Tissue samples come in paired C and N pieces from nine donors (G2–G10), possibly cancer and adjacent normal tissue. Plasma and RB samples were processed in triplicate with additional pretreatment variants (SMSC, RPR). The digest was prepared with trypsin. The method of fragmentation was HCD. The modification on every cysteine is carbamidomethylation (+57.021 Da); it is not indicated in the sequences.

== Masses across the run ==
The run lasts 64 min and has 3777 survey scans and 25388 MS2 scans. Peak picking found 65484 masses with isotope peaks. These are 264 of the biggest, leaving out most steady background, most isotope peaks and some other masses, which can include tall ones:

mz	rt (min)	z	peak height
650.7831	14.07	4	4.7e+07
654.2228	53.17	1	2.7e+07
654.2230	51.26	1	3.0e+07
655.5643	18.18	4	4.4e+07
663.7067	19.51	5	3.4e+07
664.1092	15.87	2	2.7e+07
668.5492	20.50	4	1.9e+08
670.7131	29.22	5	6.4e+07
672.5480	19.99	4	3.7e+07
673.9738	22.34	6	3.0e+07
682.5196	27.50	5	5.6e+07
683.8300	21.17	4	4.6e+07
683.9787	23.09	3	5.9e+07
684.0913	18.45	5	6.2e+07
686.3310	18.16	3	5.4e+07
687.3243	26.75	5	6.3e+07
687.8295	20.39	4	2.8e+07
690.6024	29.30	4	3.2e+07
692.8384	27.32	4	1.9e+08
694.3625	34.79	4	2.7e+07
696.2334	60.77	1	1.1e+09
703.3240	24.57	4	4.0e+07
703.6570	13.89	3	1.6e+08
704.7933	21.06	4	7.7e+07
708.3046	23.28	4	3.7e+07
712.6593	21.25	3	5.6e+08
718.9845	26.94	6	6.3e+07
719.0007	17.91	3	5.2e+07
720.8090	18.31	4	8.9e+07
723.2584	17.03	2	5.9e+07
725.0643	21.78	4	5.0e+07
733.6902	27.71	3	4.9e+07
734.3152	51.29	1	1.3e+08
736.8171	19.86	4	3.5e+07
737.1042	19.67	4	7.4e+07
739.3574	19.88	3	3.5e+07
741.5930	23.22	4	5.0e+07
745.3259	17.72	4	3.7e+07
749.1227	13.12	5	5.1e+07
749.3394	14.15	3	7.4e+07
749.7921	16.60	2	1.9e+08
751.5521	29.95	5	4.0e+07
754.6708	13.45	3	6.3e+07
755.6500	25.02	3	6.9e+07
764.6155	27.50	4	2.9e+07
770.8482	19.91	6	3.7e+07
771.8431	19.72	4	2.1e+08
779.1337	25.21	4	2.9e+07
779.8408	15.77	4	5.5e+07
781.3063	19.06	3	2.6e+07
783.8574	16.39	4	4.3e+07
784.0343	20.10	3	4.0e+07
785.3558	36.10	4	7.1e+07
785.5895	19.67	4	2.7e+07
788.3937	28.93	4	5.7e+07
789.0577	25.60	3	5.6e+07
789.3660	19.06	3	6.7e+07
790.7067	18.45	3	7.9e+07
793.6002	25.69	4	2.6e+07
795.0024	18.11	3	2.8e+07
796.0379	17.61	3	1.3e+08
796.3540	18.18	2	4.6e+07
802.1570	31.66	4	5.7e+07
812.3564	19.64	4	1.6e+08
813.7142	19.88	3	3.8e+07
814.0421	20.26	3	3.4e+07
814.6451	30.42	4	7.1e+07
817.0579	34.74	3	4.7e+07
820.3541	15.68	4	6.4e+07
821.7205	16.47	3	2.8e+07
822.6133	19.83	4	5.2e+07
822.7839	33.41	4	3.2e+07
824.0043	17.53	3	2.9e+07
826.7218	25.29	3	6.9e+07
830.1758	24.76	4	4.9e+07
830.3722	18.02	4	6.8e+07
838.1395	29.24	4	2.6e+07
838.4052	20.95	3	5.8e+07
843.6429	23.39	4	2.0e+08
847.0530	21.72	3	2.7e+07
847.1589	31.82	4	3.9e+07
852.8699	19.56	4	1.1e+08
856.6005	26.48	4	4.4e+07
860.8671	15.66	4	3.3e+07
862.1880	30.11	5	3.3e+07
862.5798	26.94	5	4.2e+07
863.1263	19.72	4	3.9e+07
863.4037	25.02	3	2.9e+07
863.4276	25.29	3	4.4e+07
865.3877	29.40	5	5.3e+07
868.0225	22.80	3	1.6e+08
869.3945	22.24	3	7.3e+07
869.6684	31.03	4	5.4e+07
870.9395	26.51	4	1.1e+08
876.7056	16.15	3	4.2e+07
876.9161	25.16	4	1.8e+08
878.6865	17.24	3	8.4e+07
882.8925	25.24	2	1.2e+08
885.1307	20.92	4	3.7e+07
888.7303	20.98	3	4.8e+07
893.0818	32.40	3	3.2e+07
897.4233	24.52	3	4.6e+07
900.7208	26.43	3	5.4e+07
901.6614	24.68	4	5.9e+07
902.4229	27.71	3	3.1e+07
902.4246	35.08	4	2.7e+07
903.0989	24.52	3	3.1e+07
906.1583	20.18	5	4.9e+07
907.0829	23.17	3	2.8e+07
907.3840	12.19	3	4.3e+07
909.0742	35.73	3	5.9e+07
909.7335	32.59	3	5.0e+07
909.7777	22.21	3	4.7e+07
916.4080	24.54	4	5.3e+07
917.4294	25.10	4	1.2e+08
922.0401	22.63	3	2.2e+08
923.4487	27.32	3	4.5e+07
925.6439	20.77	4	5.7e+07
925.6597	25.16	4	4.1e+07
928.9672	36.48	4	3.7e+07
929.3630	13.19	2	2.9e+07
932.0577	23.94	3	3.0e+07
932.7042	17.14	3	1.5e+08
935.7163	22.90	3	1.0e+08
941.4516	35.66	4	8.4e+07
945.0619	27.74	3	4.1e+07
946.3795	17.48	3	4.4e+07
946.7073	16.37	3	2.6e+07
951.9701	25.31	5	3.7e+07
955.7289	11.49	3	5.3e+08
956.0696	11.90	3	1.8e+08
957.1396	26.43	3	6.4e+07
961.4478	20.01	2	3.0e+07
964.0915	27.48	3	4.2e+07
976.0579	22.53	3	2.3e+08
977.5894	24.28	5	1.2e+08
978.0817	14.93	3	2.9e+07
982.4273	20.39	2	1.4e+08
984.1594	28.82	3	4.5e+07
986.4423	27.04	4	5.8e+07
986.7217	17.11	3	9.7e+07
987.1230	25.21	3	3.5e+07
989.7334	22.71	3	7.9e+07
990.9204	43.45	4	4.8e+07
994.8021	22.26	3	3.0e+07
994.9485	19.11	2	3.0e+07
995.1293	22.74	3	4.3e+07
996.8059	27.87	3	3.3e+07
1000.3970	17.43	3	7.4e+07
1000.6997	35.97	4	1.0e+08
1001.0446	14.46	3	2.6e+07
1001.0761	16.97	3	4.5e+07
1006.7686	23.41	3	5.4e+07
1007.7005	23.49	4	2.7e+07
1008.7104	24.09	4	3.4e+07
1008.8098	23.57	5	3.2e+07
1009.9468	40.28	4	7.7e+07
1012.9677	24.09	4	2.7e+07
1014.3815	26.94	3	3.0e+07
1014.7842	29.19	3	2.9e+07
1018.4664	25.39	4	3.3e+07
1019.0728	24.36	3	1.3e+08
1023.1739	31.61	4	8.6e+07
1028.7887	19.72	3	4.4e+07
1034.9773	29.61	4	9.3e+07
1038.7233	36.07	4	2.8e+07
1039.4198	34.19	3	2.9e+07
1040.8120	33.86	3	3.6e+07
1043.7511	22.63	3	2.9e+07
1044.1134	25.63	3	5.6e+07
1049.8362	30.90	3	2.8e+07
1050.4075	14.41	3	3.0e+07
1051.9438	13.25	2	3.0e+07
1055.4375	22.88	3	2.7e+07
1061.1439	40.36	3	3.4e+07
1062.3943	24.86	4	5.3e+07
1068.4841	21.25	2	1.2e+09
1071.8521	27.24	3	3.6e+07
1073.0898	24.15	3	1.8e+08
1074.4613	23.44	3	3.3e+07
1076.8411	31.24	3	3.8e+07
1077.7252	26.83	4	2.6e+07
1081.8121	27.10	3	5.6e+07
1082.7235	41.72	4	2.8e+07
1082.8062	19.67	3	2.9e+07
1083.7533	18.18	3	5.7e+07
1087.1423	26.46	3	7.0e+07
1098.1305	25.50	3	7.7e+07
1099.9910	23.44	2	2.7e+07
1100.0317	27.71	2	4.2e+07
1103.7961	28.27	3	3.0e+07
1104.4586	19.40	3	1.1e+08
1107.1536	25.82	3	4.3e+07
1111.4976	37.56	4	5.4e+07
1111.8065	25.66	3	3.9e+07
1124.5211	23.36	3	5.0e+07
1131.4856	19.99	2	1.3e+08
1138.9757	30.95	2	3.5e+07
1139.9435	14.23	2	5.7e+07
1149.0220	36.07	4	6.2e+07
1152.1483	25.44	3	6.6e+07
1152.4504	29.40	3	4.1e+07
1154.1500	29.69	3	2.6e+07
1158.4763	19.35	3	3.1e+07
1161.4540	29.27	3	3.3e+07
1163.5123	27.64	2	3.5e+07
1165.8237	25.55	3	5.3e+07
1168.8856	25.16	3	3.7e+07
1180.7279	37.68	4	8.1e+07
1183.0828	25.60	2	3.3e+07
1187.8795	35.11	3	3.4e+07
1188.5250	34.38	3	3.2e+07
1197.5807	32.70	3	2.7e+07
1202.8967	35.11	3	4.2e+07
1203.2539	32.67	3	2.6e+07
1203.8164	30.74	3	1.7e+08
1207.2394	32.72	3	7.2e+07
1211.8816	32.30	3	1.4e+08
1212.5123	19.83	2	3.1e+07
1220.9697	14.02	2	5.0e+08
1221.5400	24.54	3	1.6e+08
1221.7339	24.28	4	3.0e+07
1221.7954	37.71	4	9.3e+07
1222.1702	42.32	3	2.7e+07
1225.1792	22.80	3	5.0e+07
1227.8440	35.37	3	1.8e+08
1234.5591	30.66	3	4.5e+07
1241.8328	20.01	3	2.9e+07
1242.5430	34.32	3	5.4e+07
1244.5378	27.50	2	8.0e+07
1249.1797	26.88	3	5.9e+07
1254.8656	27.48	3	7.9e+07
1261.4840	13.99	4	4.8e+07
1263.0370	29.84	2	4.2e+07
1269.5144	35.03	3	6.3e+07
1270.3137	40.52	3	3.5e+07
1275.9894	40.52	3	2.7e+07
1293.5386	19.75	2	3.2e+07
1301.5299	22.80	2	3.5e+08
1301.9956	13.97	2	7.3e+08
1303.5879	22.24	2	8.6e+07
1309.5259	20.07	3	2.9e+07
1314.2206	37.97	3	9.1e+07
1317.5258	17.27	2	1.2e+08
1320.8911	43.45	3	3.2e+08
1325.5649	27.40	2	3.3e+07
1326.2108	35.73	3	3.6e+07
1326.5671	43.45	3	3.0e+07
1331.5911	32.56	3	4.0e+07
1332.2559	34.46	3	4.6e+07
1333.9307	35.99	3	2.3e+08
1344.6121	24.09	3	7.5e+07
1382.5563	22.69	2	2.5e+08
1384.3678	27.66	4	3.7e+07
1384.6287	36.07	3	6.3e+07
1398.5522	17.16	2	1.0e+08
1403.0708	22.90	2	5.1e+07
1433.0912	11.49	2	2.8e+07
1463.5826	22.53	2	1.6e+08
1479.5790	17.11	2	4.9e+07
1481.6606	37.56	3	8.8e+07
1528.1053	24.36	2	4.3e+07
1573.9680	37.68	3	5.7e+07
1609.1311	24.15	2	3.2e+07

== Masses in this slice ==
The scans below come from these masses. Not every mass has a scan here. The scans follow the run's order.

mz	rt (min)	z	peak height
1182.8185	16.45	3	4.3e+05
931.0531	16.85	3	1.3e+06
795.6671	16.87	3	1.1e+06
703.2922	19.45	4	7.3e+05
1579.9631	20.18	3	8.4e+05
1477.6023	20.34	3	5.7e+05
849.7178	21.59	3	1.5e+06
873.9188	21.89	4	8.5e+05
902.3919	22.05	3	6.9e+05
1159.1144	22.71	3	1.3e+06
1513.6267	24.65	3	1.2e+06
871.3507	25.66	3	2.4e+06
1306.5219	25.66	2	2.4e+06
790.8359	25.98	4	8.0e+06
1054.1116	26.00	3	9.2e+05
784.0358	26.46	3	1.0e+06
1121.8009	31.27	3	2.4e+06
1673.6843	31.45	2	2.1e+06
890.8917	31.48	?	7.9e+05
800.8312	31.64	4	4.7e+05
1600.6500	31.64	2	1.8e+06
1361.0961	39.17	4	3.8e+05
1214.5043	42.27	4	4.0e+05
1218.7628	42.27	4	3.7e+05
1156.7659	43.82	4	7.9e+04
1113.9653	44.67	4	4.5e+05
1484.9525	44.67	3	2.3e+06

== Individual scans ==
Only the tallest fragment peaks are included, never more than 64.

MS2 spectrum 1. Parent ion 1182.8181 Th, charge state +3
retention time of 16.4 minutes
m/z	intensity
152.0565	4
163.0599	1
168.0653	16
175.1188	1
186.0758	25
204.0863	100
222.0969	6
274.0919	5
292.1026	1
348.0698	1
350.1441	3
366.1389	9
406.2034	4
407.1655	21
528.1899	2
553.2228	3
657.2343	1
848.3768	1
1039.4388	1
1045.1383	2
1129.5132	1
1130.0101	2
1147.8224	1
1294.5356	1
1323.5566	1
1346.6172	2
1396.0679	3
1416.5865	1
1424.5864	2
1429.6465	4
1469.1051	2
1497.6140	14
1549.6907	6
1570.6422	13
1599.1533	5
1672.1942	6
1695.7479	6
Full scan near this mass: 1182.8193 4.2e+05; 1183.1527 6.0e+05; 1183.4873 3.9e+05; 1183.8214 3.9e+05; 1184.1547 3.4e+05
Fragment matches: no ion series assigned
Top hit: no reliable match

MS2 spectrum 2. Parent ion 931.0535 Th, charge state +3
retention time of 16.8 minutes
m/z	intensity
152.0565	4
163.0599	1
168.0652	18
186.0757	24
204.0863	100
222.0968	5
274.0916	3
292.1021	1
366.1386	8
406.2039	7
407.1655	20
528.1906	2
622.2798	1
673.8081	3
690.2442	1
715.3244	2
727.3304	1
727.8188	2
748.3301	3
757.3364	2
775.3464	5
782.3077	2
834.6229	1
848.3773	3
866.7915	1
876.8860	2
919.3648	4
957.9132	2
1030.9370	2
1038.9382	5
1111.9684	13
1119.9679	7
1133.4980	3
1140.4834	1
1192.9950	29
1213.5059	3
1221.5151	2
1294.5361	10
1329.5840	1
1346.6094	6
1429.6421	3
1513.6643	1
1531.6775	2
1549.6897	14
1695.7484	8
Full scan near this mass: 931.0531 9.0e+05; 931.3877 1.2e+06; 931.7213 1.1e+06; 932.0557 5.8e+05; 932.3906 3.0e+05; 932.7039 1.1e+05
Fragment matches:
168.0652  ox HexNAc-2H2O
186.0757  ox HexNAc-H2O
204.0863  ox HexNAc
366.1386  ox HexHexNAc
406.2039  y4
528.1906  ox Hex2HexNAc
622.2798  y6
673.8081  Y0++
775.3464  Y1++
782.3077  y7
848.3773  Y1+Fuc++
876.8860  Y2++
919.3648  y8
957.9132  Y3++
1038.9382  Y4++
1119.9679  Y5++
1133.4980  y10
1346.6094  Y0
1549.6897  Y1
1695.7484  Y1+Fuc
Top hit: NVTLHCTDGSSR with an N-glycan of about 1445 Da, composition not settled (fairly high)

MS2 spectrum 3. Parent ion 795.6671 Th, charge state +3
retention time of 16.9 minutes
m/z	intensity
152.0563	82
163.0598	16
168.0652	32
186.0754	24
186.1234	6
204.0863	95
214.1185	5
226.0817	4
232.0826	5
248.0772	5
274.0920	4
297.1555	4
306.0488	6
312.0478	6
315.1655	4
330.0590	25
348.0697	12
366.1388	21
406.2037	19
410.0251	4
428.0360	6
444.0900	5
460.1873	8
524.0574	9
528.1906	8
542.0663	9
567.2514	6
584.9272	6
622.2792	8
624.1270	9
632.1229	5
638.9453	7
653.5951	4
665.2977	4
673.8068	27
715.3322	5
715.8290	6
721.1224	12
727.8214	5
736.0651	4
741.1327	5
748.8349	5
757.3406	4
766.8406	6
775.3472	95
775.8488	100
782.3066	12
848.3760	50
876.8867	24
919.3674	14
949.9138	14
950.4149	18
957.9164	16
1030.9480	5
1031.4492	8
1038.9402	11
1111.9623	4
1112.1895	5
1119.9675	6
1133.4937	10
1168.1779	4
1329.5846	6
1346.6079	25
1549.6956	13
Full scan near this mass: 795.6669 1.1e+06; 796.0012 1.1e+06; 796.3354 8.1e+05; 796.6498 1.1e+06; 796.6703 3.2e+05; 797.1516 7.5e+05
Fragment matches:
168.0652  ox HexNAc-2H2O
186.0754  ox HexNAc-H2O
186.1234  a2
204.0863  ox HexNAc
214.1185  b2
297.1555  b3-H2O
315.1655  b3
366.1388  ox HexHexNAc
406.2037  y4
460.1873  y8++
528.1906  ox Hex2HexNAc
567.2514  y10++
584.9272  Y2+++
622.2792  y6
638.9453  Y3+++
673.8068  Y0++
775.3472  Y1++
775.8488  Y1++ 13C
782.3066  y7
848.3760  Y1+Fuc++
876.8867  Y2++
919.3674  y8
949.9138  Y2+Fuc++
950.4149  Y2+Fuc++ 13C
957.9164  Y3++
1038.9402  Y4++
1119.9675  Y5++
1133.4937  y10
1346.6079  Y0
1549.6956  Y1
Top hit: N(HexNAc2Hex3Fuc1)VTLHCTDGSSR (fairly high)

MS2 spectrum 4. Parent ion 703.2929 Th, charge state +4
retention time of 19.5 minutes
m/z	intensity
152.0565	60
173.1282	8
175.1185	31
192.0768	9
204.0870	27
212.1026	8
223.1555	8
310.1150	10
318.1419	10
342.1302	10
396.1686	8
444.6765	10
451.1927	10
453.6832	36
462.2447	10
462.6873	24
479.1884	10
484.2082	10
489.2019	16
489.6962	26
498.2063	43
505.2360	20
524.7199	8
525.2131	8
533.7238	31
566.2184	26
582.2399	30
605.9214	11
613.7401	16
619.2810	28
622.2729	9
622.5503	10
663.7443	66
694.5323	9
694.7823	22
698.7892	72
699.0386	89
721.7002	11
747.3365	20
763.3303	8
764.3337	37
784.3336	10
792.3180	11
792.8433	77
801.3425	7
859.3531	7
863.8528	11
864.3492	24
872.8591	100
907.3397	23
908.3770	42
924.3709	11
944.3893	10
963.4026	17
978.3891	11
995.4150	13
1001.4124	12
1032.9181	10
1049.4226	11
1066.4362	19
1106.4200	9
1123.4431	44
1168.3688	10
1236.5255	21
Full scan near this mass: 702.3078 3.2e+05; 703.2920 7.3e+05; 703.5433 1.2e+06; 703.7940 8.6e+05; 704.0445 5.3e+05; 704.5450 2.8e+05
Fragment matches:
175.1185  y1
212.1026  b2-H2O
342.1302  b3-NH3
396.1686  b7-H2O++
451.1927  internal-EHSP
453.6832  b8-H2O++
462.6873  b8++
479.1884  b4-NH3
489.2019  b9-H2O++
489.6962  b9-NH3++
498.2063  b9++
505.2360  y4
524.7199  b10-H2O++
525.2131  b10-NH3++
533.7238  b10++
566.2184  b5-NH3
582.2399  y15+++
605.9214  y16+++
613.7401  b11++
619.2810  y5
698.7892  p-H2O++++
699.0386  p-NH3++++
747.3365  y6
764.3337  y13++
784.3336  y14-NH3++
792.3180  b7-NH3
792.8433  y14++
859.3531  y7-NH3
863.8528  y15-H2O++
864.3492  y15-NH3++
872.8591  y15++
907.3397  b8-NH3
908.3770  y16++
924.3709  b8
963.4026  y8
1001.4124  y18++
1049.4226  b10-NH3
1066.4362  b10
1106.4200  y9-NH3
1123.4431  y9
1236.5255  y10
Top hit: QTEHSPEDAACGPGHICSEQNTNDR (high)

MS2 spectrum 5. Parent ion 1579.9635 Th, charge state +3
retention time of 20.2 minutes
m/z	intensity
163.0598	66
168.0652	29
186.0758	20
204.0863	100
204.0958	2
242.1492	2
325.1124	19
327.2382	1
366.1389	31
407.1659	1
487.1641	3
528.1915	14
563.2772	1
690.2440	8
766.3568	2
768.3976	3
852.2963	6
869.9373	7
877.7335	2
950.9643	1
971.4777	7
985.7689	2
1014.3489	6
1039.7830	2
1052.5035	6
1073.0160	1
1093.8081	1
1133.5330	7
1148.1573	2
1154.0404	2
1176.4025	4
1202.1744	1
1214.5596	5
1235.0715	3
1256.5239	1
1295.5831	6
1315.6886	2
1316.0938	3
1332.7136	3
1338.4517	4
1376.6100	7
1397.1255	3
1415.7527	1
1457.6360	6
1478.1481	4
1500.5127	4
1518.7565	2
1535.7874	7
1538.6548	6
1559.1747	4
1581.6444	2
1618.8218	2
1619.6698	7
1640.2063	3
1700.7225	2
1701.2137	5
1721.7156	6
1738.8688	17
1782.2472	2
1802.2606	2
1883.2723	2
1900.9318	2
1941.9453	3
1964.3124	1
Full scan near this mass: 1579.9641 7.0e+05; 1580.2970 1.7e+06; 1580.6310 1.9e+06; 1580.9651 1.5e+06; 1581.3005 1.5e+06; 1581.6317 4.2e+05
Fragment matches: no ion series assigned
Top hit: no reliable match

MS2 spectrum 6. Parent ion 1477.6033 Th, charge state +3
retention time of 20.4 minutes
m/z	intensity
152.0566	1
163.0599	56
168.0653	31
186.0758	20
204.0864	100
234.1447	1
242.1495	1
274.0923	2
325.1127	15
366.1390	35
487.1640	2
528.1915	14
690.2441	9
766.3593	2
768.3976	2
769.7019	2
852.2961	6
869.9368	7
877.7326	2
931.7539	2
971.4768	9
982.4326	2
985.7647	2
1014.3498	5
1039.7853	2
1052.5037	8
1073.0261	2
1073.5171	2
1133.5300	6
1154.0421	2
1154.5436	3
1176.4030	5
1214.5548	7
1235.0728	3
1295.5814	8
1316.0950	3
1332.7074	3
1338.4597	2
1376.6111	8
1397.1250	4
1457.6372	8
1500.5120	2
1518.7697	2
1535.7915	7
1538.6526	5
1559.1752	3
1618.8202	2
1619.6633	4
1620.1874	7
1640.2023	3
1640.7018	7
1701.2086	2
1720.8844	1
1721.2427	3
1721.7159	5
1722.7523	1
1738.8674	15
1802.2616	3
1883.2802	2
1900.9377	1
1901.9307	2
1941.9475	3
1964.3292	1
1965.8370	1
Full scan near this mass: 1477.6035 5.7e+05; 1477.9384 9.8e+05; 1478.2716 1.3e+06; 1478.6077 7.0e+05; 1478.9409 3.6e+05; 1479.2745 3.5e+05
Fragment matches: no ion series assigned
Top hit: unidentified

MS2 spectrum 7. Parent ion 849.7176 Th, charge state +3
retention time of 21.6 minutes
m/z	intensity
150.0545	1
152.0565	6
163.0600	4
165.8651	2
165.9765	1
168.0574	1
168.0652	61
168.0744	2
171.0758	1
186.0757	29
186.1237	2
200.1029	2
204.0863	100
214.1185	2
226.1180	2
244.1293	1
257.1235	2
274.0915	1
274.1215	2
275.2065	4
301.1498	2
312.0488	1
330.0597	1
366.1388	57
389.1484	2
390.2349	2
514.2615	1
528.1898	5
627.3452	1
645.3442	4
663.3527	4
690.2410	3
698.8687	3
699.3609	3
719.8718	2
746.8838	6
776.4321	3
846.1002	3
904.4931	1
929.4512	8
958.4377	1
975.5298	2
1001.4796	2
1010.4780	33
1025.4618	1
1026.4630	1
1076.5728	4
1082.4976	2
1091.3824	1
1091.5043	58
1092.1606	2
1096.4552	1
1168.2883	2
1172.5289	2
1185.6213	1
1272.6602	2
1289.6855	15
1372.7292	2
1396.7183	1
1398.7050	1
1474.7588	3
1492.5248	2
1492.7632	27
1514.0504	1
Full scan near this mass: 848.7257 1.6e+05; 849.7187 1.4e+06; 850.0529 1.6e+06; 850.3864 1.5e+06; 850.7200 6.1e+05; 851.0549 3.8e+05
Fragment matches:
168.0652  ox HexNAc-2H2O
186.0757  ox HexNAc-H2O
186.1237  a2
200.1029  internal-AQ
204.0863  ox HexNAc
214.1185  b2
244.1293  internal-DK
274.1215  internal-IC
275.2065  y2
301.1498  internal-TAQ
366.1388  ox HexHexNAc
389.1484  internal-CID
390.2349  y3
514.2615  b5
528.1898  ox Hex2HexNAc
627.3452  b6
645.3442  y5-H2O
663.3527  y5
746.8838  Y1++
776.4321  y6
904.4931  y7
929.4512  Y3++
975.5298  y8
1010.4780  Y4++
1076.5728  y9
1091.5043  Y5++
1289.6855  Y0
1492.7632  Y1
Top hit: N(HexNAc3Hex4)VTAQICIDKK (fairly high)

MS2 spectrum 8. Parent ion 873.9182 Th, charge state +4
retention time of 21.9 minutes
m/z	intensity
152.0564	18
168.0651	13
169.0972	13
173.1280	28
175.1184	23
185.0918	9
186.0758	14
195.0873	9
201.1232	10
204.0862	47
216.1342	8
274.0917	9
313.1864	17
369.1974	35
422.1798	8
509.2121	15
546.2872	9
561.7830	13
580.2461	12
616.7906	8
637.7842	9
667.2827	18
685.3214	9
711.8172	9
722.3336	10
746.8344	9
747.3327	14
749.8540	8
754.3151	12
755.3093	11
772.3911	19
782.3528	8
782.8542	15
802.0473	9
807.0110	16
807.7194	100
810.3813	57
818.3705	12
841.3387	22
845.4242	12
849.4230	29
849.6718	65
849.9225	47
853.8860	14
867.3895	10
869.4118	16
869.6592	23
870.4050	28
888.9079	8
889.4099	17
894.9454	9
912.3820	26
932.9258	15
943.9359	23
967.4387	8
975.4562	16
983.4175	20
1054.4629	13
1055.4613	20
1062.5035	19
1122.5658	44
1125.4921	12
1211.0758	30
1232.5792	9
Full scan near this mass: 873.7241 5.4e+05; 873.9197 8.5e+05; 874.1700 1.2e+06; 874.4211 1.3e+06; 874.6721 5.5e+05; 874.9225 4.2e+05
Fragment matches:
175.1184  y1
313.1864  internal-PSK
369.1974  y3
561.7830  y11++
616.7906  b10++
685.3214  b11++
722.3336  b5
810.3813  y8
849.4230  p-H3PO4++++
849.6718  p-H3PO4++++ 13C
849.9225  p-H3PO4++++ 13C2
869.4118  p-H2O++++
869.6592  p-NH3++++
870.4050  b17++
894.9454  b18-H3PO4++
943.9359  b18++
1062.5035  y23++
1122.5658  y11
1232.5792  b10
Top hit: RRS(ph)LEPAENVHGAGGGAFPASQTPSKPASADGHR (medium)

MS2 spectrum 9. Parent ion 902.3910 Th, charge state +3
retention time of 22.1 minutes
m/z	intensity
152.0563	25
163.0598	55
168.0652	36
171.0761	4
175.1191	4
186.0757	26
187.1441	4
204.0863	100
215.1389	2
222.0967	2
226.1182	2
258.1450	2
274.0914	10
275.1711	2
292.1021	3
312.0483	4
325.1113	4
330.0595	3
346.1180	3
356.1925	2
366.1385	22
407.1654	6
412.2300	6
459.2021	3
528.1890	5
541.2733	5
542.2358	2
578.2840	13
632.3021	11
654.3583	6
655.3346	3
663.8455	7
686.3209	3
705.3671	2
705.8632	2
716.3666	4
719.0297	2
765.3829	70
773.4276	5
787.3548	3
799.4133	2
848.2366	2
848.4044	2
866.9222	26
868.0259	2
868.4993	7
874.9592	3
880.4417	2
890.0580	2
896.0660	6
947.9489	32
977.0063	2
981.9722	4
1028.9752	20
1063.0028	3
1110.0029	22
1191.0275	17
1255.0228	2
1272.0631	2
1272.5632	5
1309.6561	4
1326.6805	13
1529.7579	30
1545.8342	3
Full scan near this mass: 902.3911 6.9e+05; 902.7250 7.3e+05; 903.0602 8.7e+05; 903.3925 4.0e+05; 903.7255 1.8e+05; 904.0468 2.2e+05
Fragment matches:
168.0652  ox HexNAc-2H2O
186.0757  ox HexNAc-H2O
187.1441  internal-IT-CO
204.0863  ox HexNAc
215.1389  internal-IT
258.1450  y2-NH3
275.1711  y2
346.1180  b3
366.1385  ox HexHexNAc
412.2300  y3
459.2021  b4
528.1890  ox Hex2HexNAc
541.2733  y4
542.2358  b5-H2O
578.2840  Y2+++
632.3021  Y3+++
654.3583  y5
663.8455  Y0++
686.3209  Y4+++
765.3829  Y1++
866.9222  Y2++
947.9489  Y3++
1028.9752  Y4++
1110.0029  Y5++
1326.6805  Y0
1529.7579  Y1
Top hit: CANITIIEHQK carrying about 1378 Da of N-glycan of unsettled composition (fairly high)

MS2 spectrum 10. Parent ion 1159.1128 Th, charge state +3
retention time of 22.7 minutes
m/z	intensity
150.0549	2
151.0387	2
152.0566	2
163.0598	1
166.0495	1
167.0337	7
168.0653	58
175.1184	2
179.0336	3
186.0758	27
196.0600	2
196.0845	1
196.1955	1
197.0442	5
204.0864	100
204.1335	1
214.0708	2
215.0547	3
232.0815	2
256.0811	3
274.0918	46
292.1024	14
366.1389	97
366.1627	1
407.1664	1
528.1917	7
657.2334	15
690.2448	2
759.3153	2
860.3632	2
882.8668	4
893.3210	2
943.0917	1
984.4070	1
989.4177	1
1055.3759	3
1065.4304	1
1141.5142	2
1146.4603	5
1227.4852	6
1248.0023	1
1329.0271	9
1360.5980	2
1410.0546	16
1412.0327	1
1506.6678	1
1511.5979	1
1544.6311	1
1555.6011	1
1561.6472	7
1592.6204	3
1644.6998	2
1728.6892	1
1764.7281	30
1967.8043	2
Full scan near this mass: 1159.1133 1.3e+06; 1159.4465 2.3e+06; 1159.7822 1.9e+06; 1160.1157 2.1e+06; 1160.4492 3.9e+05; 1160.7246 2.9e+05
Fragment matches:
168.0653  ox HexNAc-2H2O
186.0758  ox HexNAc-H2O
204.0864  ox HexNAc
204.1335  y2
274.0918  ox NeuAc-H2O
292.1024  ox NeuAc
366.1389  ox HexHexNAc
528.1917  ox Hex2HexNAc
657.2334  ox HexHexNAcNeuAc
759.3153  y6
860.3632  y7
882.8668  Y1++
984.4070  Y2++
989.4177  y8
1065.4304  Y3++
1146.4603  Y4++
1227.4852  b10
1561.6472  Y0
1764.7281  Y1
1967.8043  Y2
Top hit: ISEEN(HexNAc4Hex5NeuAc1)ETTCYMGK (fairly high)

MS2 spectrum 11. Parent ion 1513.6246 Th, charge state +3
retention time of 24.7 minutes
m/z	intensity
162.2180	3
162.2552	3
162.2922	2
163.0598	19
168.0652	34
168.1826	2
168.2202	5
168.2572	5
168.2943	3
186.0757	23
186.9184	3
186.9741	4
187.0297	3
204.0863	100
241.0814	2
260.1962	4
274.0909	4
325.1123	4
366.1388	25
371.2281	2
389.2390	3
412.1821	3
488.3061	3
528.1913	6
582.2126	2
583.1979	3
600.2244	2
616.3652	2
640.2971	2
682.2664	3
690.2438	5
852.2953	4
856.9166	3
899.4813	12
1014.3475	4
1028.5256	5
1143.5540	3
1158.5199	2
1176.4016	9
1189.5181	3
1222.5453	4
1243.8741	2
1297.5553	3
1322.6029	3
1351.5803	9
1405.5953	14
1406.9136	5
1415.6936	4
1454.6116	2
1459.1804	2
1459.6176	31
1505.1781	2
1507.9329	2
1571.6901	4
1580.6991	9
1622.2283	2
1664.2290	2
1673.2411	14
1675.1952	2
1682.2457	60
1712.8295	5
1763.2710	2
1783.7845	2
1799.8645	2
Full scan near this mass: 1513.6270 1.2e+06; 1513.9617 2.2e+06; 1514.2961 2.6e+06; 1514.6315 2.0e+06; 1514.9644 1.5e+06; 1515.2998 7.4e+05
Fragment matches:
168.0652  ox HexNAc-2H2O
186.0757  ox HexNAc-H2O
204.0863  ox HexNAc
260.1962  y2
366.1388  ox HexHexNAc
371.2281  y3-H2O
389.2390  y3
412.1821  internal-PGEQ
488.3061  y4
528.1913  ox Hex2HexNAc
600.2244  b6-H2O
616.3652  y5
640.2971  internal-PGEQVE
856.9166  y16++
899.4813  y8
1028.5256  y9
1143.5540  y10
1158.5199  y21++
1189.5181  Y2+++
1222.5453  y22++
1297.5553  Y4+++
1322.6029  y24++
1351.5803  Y5+++
1415.6936  y13
1580.6991  Y0++
1682.2457  Y1++
1712.8295  y16
1783.7845  Y2++
1799.8645  y17
Top hit: ENGTDTVQEEEESPAEGSKDEPGEQVELK carrying about 1378 Da of N-glycan of unsettled composition (fairly high)

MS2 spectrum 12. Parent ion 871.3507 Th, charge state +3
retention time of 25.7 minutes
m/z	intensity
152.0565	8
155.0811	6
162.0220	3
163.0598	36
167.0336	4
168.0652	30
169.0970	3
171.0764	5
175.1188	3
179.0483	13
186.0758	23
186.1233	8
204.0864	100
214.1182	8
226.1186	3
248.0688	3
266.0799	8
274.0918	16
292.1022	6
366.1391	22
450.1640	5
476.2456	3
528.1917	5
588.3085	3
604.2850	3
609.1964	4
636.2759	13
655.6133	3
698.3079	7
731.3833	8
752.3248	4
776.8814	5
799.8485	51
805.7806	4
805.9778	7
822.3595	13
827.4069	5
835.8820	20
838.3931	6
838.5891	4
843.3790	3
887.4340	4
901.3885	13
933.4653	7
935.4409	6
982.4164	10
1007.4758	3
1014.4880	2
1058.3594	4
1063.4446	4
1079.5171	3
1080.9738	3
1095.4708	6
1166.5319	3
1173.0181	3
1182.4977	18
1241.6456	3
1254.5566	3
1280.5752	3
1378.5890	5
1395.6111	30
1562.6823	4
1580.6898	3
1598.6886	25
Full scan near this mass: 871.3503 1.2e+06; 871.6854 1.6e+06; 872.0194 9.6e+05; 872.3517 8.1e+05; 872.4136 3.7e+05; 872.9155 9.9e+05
Fragment matches:
168.0652  ox HexNAc-2H2O
186.0758  ox HexNAc-H2O
186.1233  a2
204.0864  ox HexNAc
214.1182  b2
248.0688  internal-SC
366.1391  ox HexHexNAc
476.2456  y4
528.1917  ox Hex2HexNAc
636.2759  y5
698.3079  Y0++
799.8485  Y1++
822.3595  y6
901.3885  Y2++
935.4409  y7
982.4164  Y3++
1063.4446  Y4++
1095.4708  y8
1182.4977  y9
1395.6111  Y0
1598.6886  Y1
Top hit: NVSCLWCNTNK plus an N-glycan near 1216 Da; its composition is open (fairly high)

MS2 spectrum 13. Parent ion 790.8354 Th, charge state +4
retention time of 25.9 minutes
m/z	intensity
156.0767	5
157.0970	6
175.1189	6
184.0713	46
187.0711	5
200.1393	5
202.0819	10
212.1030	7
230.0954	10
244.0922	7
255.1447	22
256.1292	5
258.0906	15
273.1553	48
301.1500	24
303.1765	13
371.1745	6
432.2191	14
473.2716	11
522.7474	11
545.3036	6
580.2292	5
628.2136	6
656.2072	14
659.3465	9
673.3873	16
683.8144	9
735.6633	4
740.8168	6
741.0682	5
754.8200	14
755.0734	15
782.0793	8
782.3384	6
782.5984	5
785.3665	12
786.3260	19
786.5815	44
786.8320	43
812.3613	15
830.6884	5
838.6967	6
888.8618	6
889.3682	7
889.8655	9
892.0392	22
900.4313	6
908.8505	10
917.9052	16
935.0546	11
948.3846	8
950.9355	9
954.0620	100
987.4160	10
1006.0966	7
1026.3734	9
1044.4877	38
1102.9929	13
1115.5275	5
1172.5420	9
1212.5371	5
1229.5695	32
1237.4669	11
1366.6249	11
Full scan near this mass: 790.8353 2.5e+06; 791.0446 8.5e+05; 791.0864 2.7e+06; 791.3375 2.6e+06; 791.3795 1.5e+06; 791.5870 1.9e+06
Fragment matches:
157.0970  internal-GV
175.1189  y1
184.0713  b3-H2O
187.0711  internal-GE
202.0819  b3
212.1030  internal-PN
230.0954  internal-PC-CO
258.0906  internal-PC
273.1553  y5++
301.1500  b4
303.1765  y3
371.1745  internal-PCL
432.2191  y4
522.7474  y9++
545.3036  y5
580.2292  internal-PCHGGA
659.3465  y6
683.8144  y13++
735.6633  y20+++
754.8200  y14-H2O++
786.3260  p-H2O++++
786.5815  p-NH3++++
786.8320  p-NH3++++ 13C
812.3613  y15++
838.6967  y23+++
892.0392  y24+++
917.9052  y17++
935.0546  y25+++
954.0620  y26+++
1006.0966  y28+++
1044.4877  y9
1102.9929  y20++
1115.5275  y10
1172.5420  y11
1212.5371  y12-NH3
1229.5695  y12
1366.6249  y13
Top hit: GSGVGECGDHPCLPNPCHGGAPCQNLEAGR (high)

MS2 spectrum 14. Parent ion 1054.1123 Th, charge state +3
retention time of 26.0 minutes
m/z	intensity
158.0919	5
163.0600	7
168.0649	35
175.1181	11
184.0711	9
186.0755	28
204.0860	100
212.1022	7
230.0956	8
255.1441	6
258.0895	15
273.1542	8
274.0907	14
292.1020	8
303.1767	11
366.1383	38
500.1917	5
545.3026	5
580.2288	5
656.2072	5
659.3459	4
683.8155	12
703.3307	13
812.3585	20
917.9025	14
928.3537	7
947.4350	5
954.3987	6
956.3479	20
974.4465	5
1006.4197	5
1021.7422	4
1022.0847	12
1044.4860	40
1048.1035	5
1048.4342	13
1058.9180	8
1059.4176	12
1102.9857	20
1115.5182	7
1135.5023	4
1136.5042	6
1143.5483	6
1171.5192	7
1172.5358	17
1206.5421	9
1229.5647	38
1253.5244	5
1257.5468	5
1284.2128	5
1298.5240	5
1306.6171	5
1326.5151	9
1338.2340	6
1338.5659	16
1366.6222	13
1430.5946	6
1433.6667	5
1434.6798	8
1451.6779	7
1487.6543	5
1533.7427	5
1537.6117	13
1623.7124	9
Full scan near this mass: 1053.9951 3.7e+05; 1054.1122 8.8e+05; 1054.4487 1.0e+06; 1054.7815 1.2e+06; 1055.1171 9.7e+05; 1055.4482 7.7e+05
The same neutral mass as scan 13, in a different charge state and at about the same time. Shared peaks include scan 13's y10, y11, y12, y13, y13++, y15++, y17++ and y20++.
Fragment matches:
158.0919  y1-NH3
175.1181  y1
184.0711  b3-H2O
212.1022  internal-PN
230.0956  internal-PC-CO
258.0895  internal-PC
273.1542  y5++
303.1767  y3
500.1917  internal-PCQN
545.3026  y5
580.2288  internal-PCHGGA
659.3459  y6
683.8155  y13++
812.3585  y15++
917.9025  y17++
928.3537  a10
947.4350  y8
956.3479  b10
974.4465  y18++
1044.4860  y9
1048.1035  p-H2O+++
1048.4342  p-NH3+++
1058.9180  b21++
1059.4176  b21++ 13C
1102.9857  y20++
1115.5182  y10
1171.5192  y21++
1172.5358  y11
1229.5647  y12
1257.5468  y23++
1298.5240  a13
1326.5151  b13
1366.6222  y13
1430.5946  y26++
1537.6117  b15
1623.7124  y15
Top hit: GSGVGECGDHPCLPNPCHGGAPCQNLEAGR (high)

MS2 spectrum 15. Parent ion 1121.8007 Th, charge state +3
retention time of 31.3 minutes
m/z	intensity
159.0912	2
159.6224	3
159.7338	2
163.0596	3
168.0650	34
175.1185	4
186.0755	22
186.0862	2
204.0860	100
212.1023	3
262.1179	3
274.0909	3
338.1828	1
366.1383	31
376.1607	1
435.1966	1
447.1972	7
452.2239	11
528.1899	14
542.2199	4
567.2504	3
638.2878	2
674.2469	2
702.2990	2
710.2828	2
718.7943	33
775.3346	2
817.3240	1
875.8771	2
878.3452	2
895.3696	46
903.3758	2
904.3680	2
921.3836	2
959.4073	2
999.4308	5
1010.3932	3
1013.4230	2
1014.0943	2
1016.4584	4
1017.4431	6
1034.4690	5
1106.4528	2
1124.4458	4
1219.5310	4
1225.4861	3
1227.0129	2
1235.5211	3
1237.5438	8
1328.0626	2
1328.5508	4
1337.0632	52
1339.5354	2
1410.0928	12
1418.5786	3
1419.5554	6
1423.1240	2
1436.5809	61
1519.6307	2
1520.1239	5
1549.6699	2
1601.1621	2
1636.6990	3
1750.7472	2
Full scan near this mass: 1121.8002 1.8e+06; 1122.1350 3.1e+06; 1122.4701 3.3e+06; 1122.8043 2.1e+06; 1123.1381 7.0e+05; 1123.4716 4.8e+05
Fragment matches:
159.0912  imm W
168.0650  ox HexNAc-2H2O
175.1185  y1
186.0755  ox HexNAc-H2O
186.0862  internal-NA
204.0860  ox HexNAc
212.1023  internal-PN
262.1179  b2
338.1828  y2
366.1383  ox HexHexNAc
376.1607  b3
435.1966  y3-NH3
447.1972  b4
452.2239  y3
528.1899  ox Hex2HexNAc
542.2199  internal-PNTND
567.2504  y4
638.2878  y5
702.2990  b6-H2O
710.2828  y12-NH3++
718.7943  y12++
775.3346  y13++
817.3240  b7-NH3
875.8771  y15++
878.3452  y7-NH3
895.3696  y7
903.3758  b8-H2O
921.3836  b8
959.4073  Y2+++
1010.3932  y8
1013.4230  Y3+++
1016.4584  b9-H2O
1017.4431  b9-NH3
1034.4690  b9
1124.4458  y9
1225.4861  y10
1235.5211  Y0++
1337.0632  Y1++
1339.5354  y11
1418.5786  y12-H2O
1419.5554  y12-NH3
1436.5809  y12
1519.6307  Y3++
1520.1239  Y3++ 13C
1549.6699  y13
1636.6990  y14
1750.7472  y15
Top hit: NFNASWNSIPNTNDPCADNYR carrying about 892 Da of N-glycan of unsettled composition, taking the precursor as the M+1 isotope peak (fairly high)

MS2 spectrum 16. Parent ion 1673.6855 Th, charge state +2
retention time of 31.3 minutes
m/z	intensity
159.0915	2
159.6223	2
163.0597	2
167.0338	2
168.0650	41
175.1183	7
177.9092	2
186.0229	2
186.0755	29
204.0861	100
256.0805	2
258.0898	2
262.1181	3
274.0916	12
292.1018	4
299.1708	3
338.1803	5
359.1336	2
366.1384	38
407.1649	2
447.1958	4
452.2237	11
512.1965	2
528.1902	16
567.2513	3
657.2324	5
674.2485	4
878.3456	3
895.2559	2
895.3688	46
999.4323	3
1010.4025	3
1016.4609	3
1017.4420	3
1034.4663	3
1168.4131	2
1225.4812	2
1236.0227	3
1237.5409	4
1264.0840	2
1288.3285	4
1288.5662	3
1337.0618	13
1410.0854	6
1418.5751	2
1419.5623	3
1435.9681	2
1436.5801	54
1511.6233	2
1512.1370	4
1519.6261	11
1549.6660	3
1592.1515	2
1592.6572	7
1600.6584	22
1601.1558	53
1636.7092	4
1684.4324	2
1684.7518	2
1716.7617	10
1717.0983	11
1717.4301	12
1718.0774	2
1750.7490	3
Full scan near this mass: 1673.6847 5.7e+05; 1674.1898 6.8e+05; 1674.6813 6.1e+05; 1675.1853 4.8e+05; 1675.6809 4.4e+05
Fragment matches:
159.0915  imm W
168.0650  ox HexNAc-2H2O
175.1183  y1
186.0755  ox HexNAc-H2O
204.0861  ox HexNAc
258.0898  internal-PC
262.1181  b2
338.1803  y2
359.1336  b3-NH3
366.1384  ox HexHexNAc
447.1958  b4
452.2237  y3
512.1965  ox HexHexNAcFuc
528.1902  ox Hex2HexNAc
567.2513  y4
878.3456  y7-NH3
895.3688  y7
1010.4025  y8
1016.4609  b9-H2O
1017.4420  b9-NH3
1034.4663  b9
1225.4812  y10
1337.0618  Y1++
1410.0854  Y1+Fuc++
1418.5751  y12-H2O
1419.5623  y12-NH3
1436.5801  y12
1511.6233  Y2+Fuc++
1512.1370  Y2+Fuc++ 13C
1519.6261  Y3++
1549.6660  y13
1600.6584  Y4++
1601.1558  Y4++ 13C
1636.7092  y14
1750.7490  y15
Top hit: NFNASWNSIPNTNDPCADNYR, glycosylated (about 876 Da of glycan, composition uncertain) (fairly high)

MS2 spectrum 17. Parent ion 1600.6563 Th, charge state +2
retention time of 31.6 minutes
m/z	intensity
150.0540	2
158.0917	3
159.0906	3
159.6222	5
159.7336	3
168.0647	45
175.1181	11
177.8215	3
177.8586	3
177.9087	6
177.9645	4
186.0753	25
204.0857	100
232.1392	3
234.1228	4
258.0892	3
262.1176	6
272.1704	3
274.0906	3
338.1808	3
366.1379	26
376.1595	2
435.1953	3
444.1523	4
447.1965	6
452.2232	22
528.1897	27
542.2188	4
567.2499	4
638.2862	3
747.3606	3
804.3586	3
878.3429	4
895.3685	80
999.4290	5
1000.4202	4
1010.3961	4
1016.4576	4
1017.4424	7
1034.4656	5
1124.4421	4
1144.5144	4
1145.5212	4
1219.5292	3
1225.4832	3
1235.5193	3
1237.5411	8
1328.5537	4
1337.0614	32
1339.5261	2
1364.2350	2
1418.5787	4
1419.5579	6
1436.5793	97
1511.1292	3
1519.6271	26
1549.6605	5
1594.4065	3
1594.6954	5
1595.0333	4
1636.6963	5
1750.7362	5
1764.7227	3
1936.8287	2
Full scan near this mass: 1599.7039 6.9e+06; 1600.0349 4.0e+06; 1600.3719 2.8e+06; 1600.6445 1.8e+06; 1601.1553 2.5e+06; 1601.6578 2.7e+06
Fragment matches:
158.0917  y1-NH3
159.0906  imm W
168.0647  ox HexNAc-2H2O
175.1181  y1
186.0753  ox HexNAc-H2O
204.0857  ox HexNAc
234.1228  a2
258.0892  internal-PC
262.1176  b2
338.1808  y2
366.1379  ox HexHexNAc
376.1595  b3
435.1953  y3-NH3
444.1523  internal-DPCA
447.1965  b4
452.2232  y3
528.1897  ox Hex2HexNAc
542.2188  internal-PNTND
567.2499  y4
638.2862  y5
878.3429  y7-NH3
895.3685  y7
1010.3961  y8
1016.4576  b9-H2O
1017.4424  b9-NH3
1034.4656  b9
1124.4421  y9
1225.4832  y10
1235.5193  Y0++
1337.0614  Y1++
1339.5261  y11
1418.5787  y12-H2O
1419.5579  y12-NH3
1436.5793  y12
1519.6271  Y3++
1549.6605  y13
1636.6963  y14
1750.7362  y15
1936.8287  y16
Top hit: NFN(HexNAc2Hex2)ASWNSIPNTNDPCADNYR (fairly high)

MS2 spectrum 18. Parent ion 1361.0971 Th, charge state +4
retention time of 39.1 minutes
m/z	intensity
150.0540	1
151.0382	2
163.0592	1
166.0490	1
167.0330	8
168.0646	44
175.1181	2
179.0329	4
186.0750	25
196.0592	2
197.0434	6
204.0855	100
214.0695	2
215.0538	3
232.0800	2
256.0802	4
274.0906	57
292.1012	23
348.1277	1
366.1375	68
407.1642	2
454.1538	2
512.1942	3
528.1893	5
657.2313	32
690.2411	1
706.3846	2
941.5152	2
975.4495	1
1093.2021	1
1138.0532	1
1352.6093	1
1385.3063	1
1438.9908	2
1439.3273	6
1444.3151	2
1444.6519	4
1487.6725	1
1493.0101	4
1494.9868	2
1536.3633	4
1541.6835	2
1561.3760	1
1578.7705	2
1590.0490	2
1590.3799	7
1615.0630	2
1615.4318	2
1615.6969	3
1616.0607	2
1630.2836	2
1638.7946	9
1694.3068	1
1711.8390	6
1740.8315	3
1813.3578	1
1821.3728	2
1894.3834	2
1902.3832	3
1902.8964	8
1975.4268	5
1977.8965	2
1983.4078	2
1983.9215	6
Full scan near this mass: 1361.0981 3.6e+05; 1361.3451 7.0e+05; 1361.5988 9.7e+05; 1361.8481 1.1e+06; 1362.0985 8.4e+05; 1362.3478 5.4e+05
Fragment matches: no ion series assigned
Top hit: no reliable match

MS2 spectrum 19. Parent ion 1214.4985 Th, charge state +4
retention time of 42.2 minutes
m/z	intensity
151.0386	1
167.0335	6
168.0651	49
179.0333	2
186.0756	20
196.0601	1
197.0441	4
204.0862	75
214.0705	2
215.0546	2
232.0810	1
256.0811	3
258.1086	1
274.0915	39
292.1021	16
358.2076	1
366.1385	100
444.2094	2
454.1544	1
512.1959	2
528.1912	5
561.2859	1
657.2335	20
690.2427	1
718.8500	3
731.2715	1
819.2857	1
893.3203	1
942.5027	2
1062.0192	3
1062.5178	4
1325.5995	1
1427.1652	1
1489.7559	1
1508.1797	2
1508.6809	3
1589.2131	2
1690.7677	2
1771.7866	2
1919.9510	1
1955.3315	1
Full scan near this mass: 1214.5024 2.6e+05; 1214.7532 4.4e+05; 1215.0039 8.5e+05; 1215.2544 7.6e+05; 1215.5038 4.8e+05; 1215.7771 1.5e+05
Fragment matches: no ion series assigned
Top hit: none found

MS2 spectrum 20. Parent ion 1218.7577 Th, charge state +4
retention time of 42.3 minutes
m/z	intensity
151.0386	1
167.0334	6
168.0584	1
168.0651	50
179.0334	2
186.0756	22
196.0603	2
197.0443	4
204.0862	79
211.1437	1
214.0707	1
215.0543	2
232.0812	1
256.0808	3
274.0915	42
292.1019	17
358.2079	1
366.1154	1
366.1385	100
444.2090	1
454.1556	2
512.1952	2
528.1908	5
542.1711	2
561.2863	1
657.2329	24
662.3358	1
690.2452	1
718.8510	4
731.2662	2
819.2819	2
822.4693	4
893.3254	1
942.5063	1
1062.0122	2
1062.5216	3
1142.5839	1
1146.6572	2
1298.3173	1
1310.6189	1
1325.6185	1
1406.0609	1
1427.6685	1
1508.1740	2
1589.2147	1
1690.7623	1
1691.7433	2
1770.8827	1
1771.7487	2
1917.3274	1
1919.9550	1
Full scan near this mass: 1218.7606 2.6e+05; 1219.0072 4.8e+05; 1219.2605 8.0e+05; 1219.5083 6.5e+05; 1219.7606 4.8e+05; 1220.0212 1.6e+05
Fragment matches: no ion series assigned
Top hit: none found

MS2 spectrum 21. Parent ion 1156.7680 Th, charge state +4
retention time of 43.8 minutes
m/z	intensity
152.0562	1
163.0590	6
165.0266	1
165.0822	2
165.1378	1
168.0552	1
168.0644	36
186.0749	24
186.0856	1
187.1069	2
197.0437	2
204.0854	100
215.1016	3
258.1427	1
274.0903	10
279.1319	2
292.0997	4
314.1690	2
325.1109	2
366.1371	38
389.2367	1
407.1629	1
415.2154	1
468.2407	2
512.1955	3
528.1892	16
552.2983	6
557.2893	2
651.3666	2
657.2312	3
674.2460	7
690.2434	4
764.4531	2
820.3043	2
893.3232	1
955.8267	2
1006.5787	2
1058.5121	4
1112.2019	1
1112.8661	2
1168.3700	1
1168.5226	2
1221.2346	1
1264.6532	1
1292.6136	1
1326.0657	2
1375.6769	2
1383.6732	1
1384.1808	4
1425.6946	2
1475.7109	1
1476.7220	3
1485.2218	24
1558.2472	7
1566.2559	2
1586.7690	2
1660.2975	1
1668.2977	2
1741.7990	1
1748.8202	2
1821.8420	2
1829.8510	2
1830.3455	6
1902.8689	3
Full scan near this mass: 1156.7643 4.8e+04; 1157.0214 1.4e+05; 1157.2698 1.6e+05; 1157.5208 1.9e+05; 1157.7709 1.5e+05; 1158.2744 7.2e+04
Fragment matches:
168.0644  ox HexNAc-2H2O
186.0749  ox HexNAc-H2O
186.0856  internal-NA
187.1069  a2
204.0854  ox HexNAc
215.1016  b2
258.1427  y2-H2O
274.0903  ox NeuAc-H2O
292.0997  ox NeuAc
314.1690  b3
366.1371  ox HexHexNAc
389.2367  y3
415.2154  b4
468.2407  b5-H2O
512.1955  ox HexHexNAcFuc
528.1892  ox Hex2HexNAc
552.2983  y4
557.2893  b6
651.3666  y5
657.2312  ox HexHexNAcNeuAc
764.4531  y6
1006.5787  y8
1058.5121  b20++
1112.2019  Y3+++
1264.6532  y10
1485.2218  Y1++
1558.2472  Y1+Fuc++
1586.7690  Y2++
1748.8202  Y4++
1829.8510  Y5++
1830.3455  Y5++ 13C
Top hit: DVVTAAGDMLKDN(HexNAc3Hex5Fuc1NeuAc1)ATEEEILVYLEK as its M+1 isotope (fairly high)

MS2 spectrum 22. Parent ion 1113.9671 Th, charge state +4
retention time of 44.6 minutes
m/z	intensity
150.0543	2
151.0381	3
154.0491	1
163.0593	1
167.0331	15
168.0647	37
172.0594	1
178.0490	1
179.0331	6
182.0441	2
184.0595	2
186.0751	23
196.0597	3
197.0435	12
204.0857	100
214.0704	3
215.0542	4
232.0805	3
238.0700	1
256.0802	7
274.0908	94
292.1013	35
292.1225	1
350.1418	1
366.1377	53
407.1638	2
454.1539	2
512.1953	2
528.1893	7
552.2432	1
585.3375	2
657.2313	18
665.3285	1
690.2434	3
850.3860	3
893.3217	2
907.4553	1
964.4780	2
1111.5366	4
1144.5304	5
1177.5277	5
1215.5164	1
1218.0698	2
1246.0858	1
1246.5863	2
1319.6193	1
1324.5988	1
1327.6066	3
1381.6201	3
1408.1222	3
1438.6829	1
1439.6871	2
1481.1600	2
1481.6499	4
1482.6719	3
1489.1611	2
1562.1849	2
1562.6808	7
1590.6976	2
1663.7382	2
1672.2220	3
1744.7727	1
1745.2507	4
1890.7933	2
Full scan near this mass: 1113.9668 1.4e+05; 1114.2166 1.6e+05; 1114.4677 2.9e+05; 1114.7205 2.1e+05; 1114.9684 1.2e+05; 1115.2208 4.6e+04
Fragment matches:
168.0647  ox HexNAc-2H2O
186.0751  ox HexNAc-H2O
204.0857  ox HexNAc
274.0908  ox NeuAc-H2O
292.1013  ox NeuAc
366.1377  ox HexHexNAc
512.1953  ox HexHexNAcFuc
528.1893  ox Hex2HexNAc
657.2313  ox HexHexNAcNeuAc
665.3285  b6
907.4553  b8
964.4780  b9
1111.5366  b10
1144.5304  Y1++
1246.0858  Y2++
1246.5863  Y2++ 13C
1408.1222  Y4++
1438.6829  b13
1439.6871  b13 13C
1489.1611  Y5++
Top hit: LDAFFALEGFPTEPNSSSR with an N-glycan of about 2368 Da, composition not settled (fairly high)

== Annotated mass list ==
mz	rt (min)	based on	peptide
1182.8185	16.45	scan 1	unassigned
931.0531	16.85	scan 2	NVTLHCTDGSSR plus an N-glycan near 1445 Da; its composition is open
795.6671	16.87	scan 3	N(HexNAc2Hex3Fuc1)VTLHCTDGSSR
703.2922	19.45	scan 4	QTEHSPEDAACGPGHICSEQNTNDR
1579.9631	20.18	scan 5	unassigned
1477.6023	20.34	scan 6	unassigned
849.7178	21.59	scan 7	N(HexNAc3Hex4)VTAQICIDKK
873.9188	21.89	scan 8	RRS(ph)LEPAENVHGAGGGAFPASQTPSKPASADGHR (uncertain)
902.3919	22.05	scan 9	CANITIIEHQK plus an N-glycan near 1378 Da; its composition is open
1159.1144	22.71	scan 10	ISEEN(HexNAc4Hex5NeuAc1)ETTCYMGK
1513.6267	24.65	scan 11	ENGTDTVQEEEESPAEGSKDEPGEQVELK with an N-glycan of about 1378 Da, composition not settled
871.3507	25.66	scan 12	NVSCLWCNTNK, glycosylated (about 1216 Da of glycan, composition uncertain)
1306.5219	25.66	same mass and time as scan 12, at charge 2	NVSCLWCNTNK with an N-glycan of about 1216 Da, composition not settled
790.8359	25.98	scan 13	GSGVGECGDHPCLPNPCHGGAPCQNLEAGR
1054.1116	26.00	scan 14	GSGVGECGDHPCLPNPCHGGAPCQNLEAGR
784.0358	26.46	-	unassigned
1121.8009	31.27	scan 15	NFNASWNSIPNTNDPCADNYR plus an N-glycan near 892 Da; its composition is open, taking the precursor as the M+1 isotope peak
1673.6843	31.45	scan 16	NFNASWNSIPNTNDPCADNYR plus an N-glycan near 876 Da; its composition is open
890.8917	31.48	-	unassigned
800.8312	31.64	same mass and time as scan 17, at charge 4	NFN(HexNAc2Hex2)ASWNSIPNTNDPCADNYR
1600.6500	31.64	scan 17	NFN(HexNAc2Hex2)ASWNSIPNTNDPCADNYR
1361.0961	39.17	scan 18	unassigned
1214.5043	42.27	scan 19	unassigned
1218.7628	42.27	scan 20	unassigned
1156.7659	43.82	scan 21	DVVTAAGDMLKDN(HexNAc3Hex5Fuc1NeuAc1)ATEEEILVYLEK as its M+1 isotope
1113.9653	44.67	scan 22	LDAFFALEGFPTEPNSSSR plus an N-glycan near 2368 Da; its composition is open
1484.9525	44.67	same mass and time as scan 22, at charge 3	LDAFFALEGFPTEPNSSSR with an N-glycan of about 2368 Da, composition not settled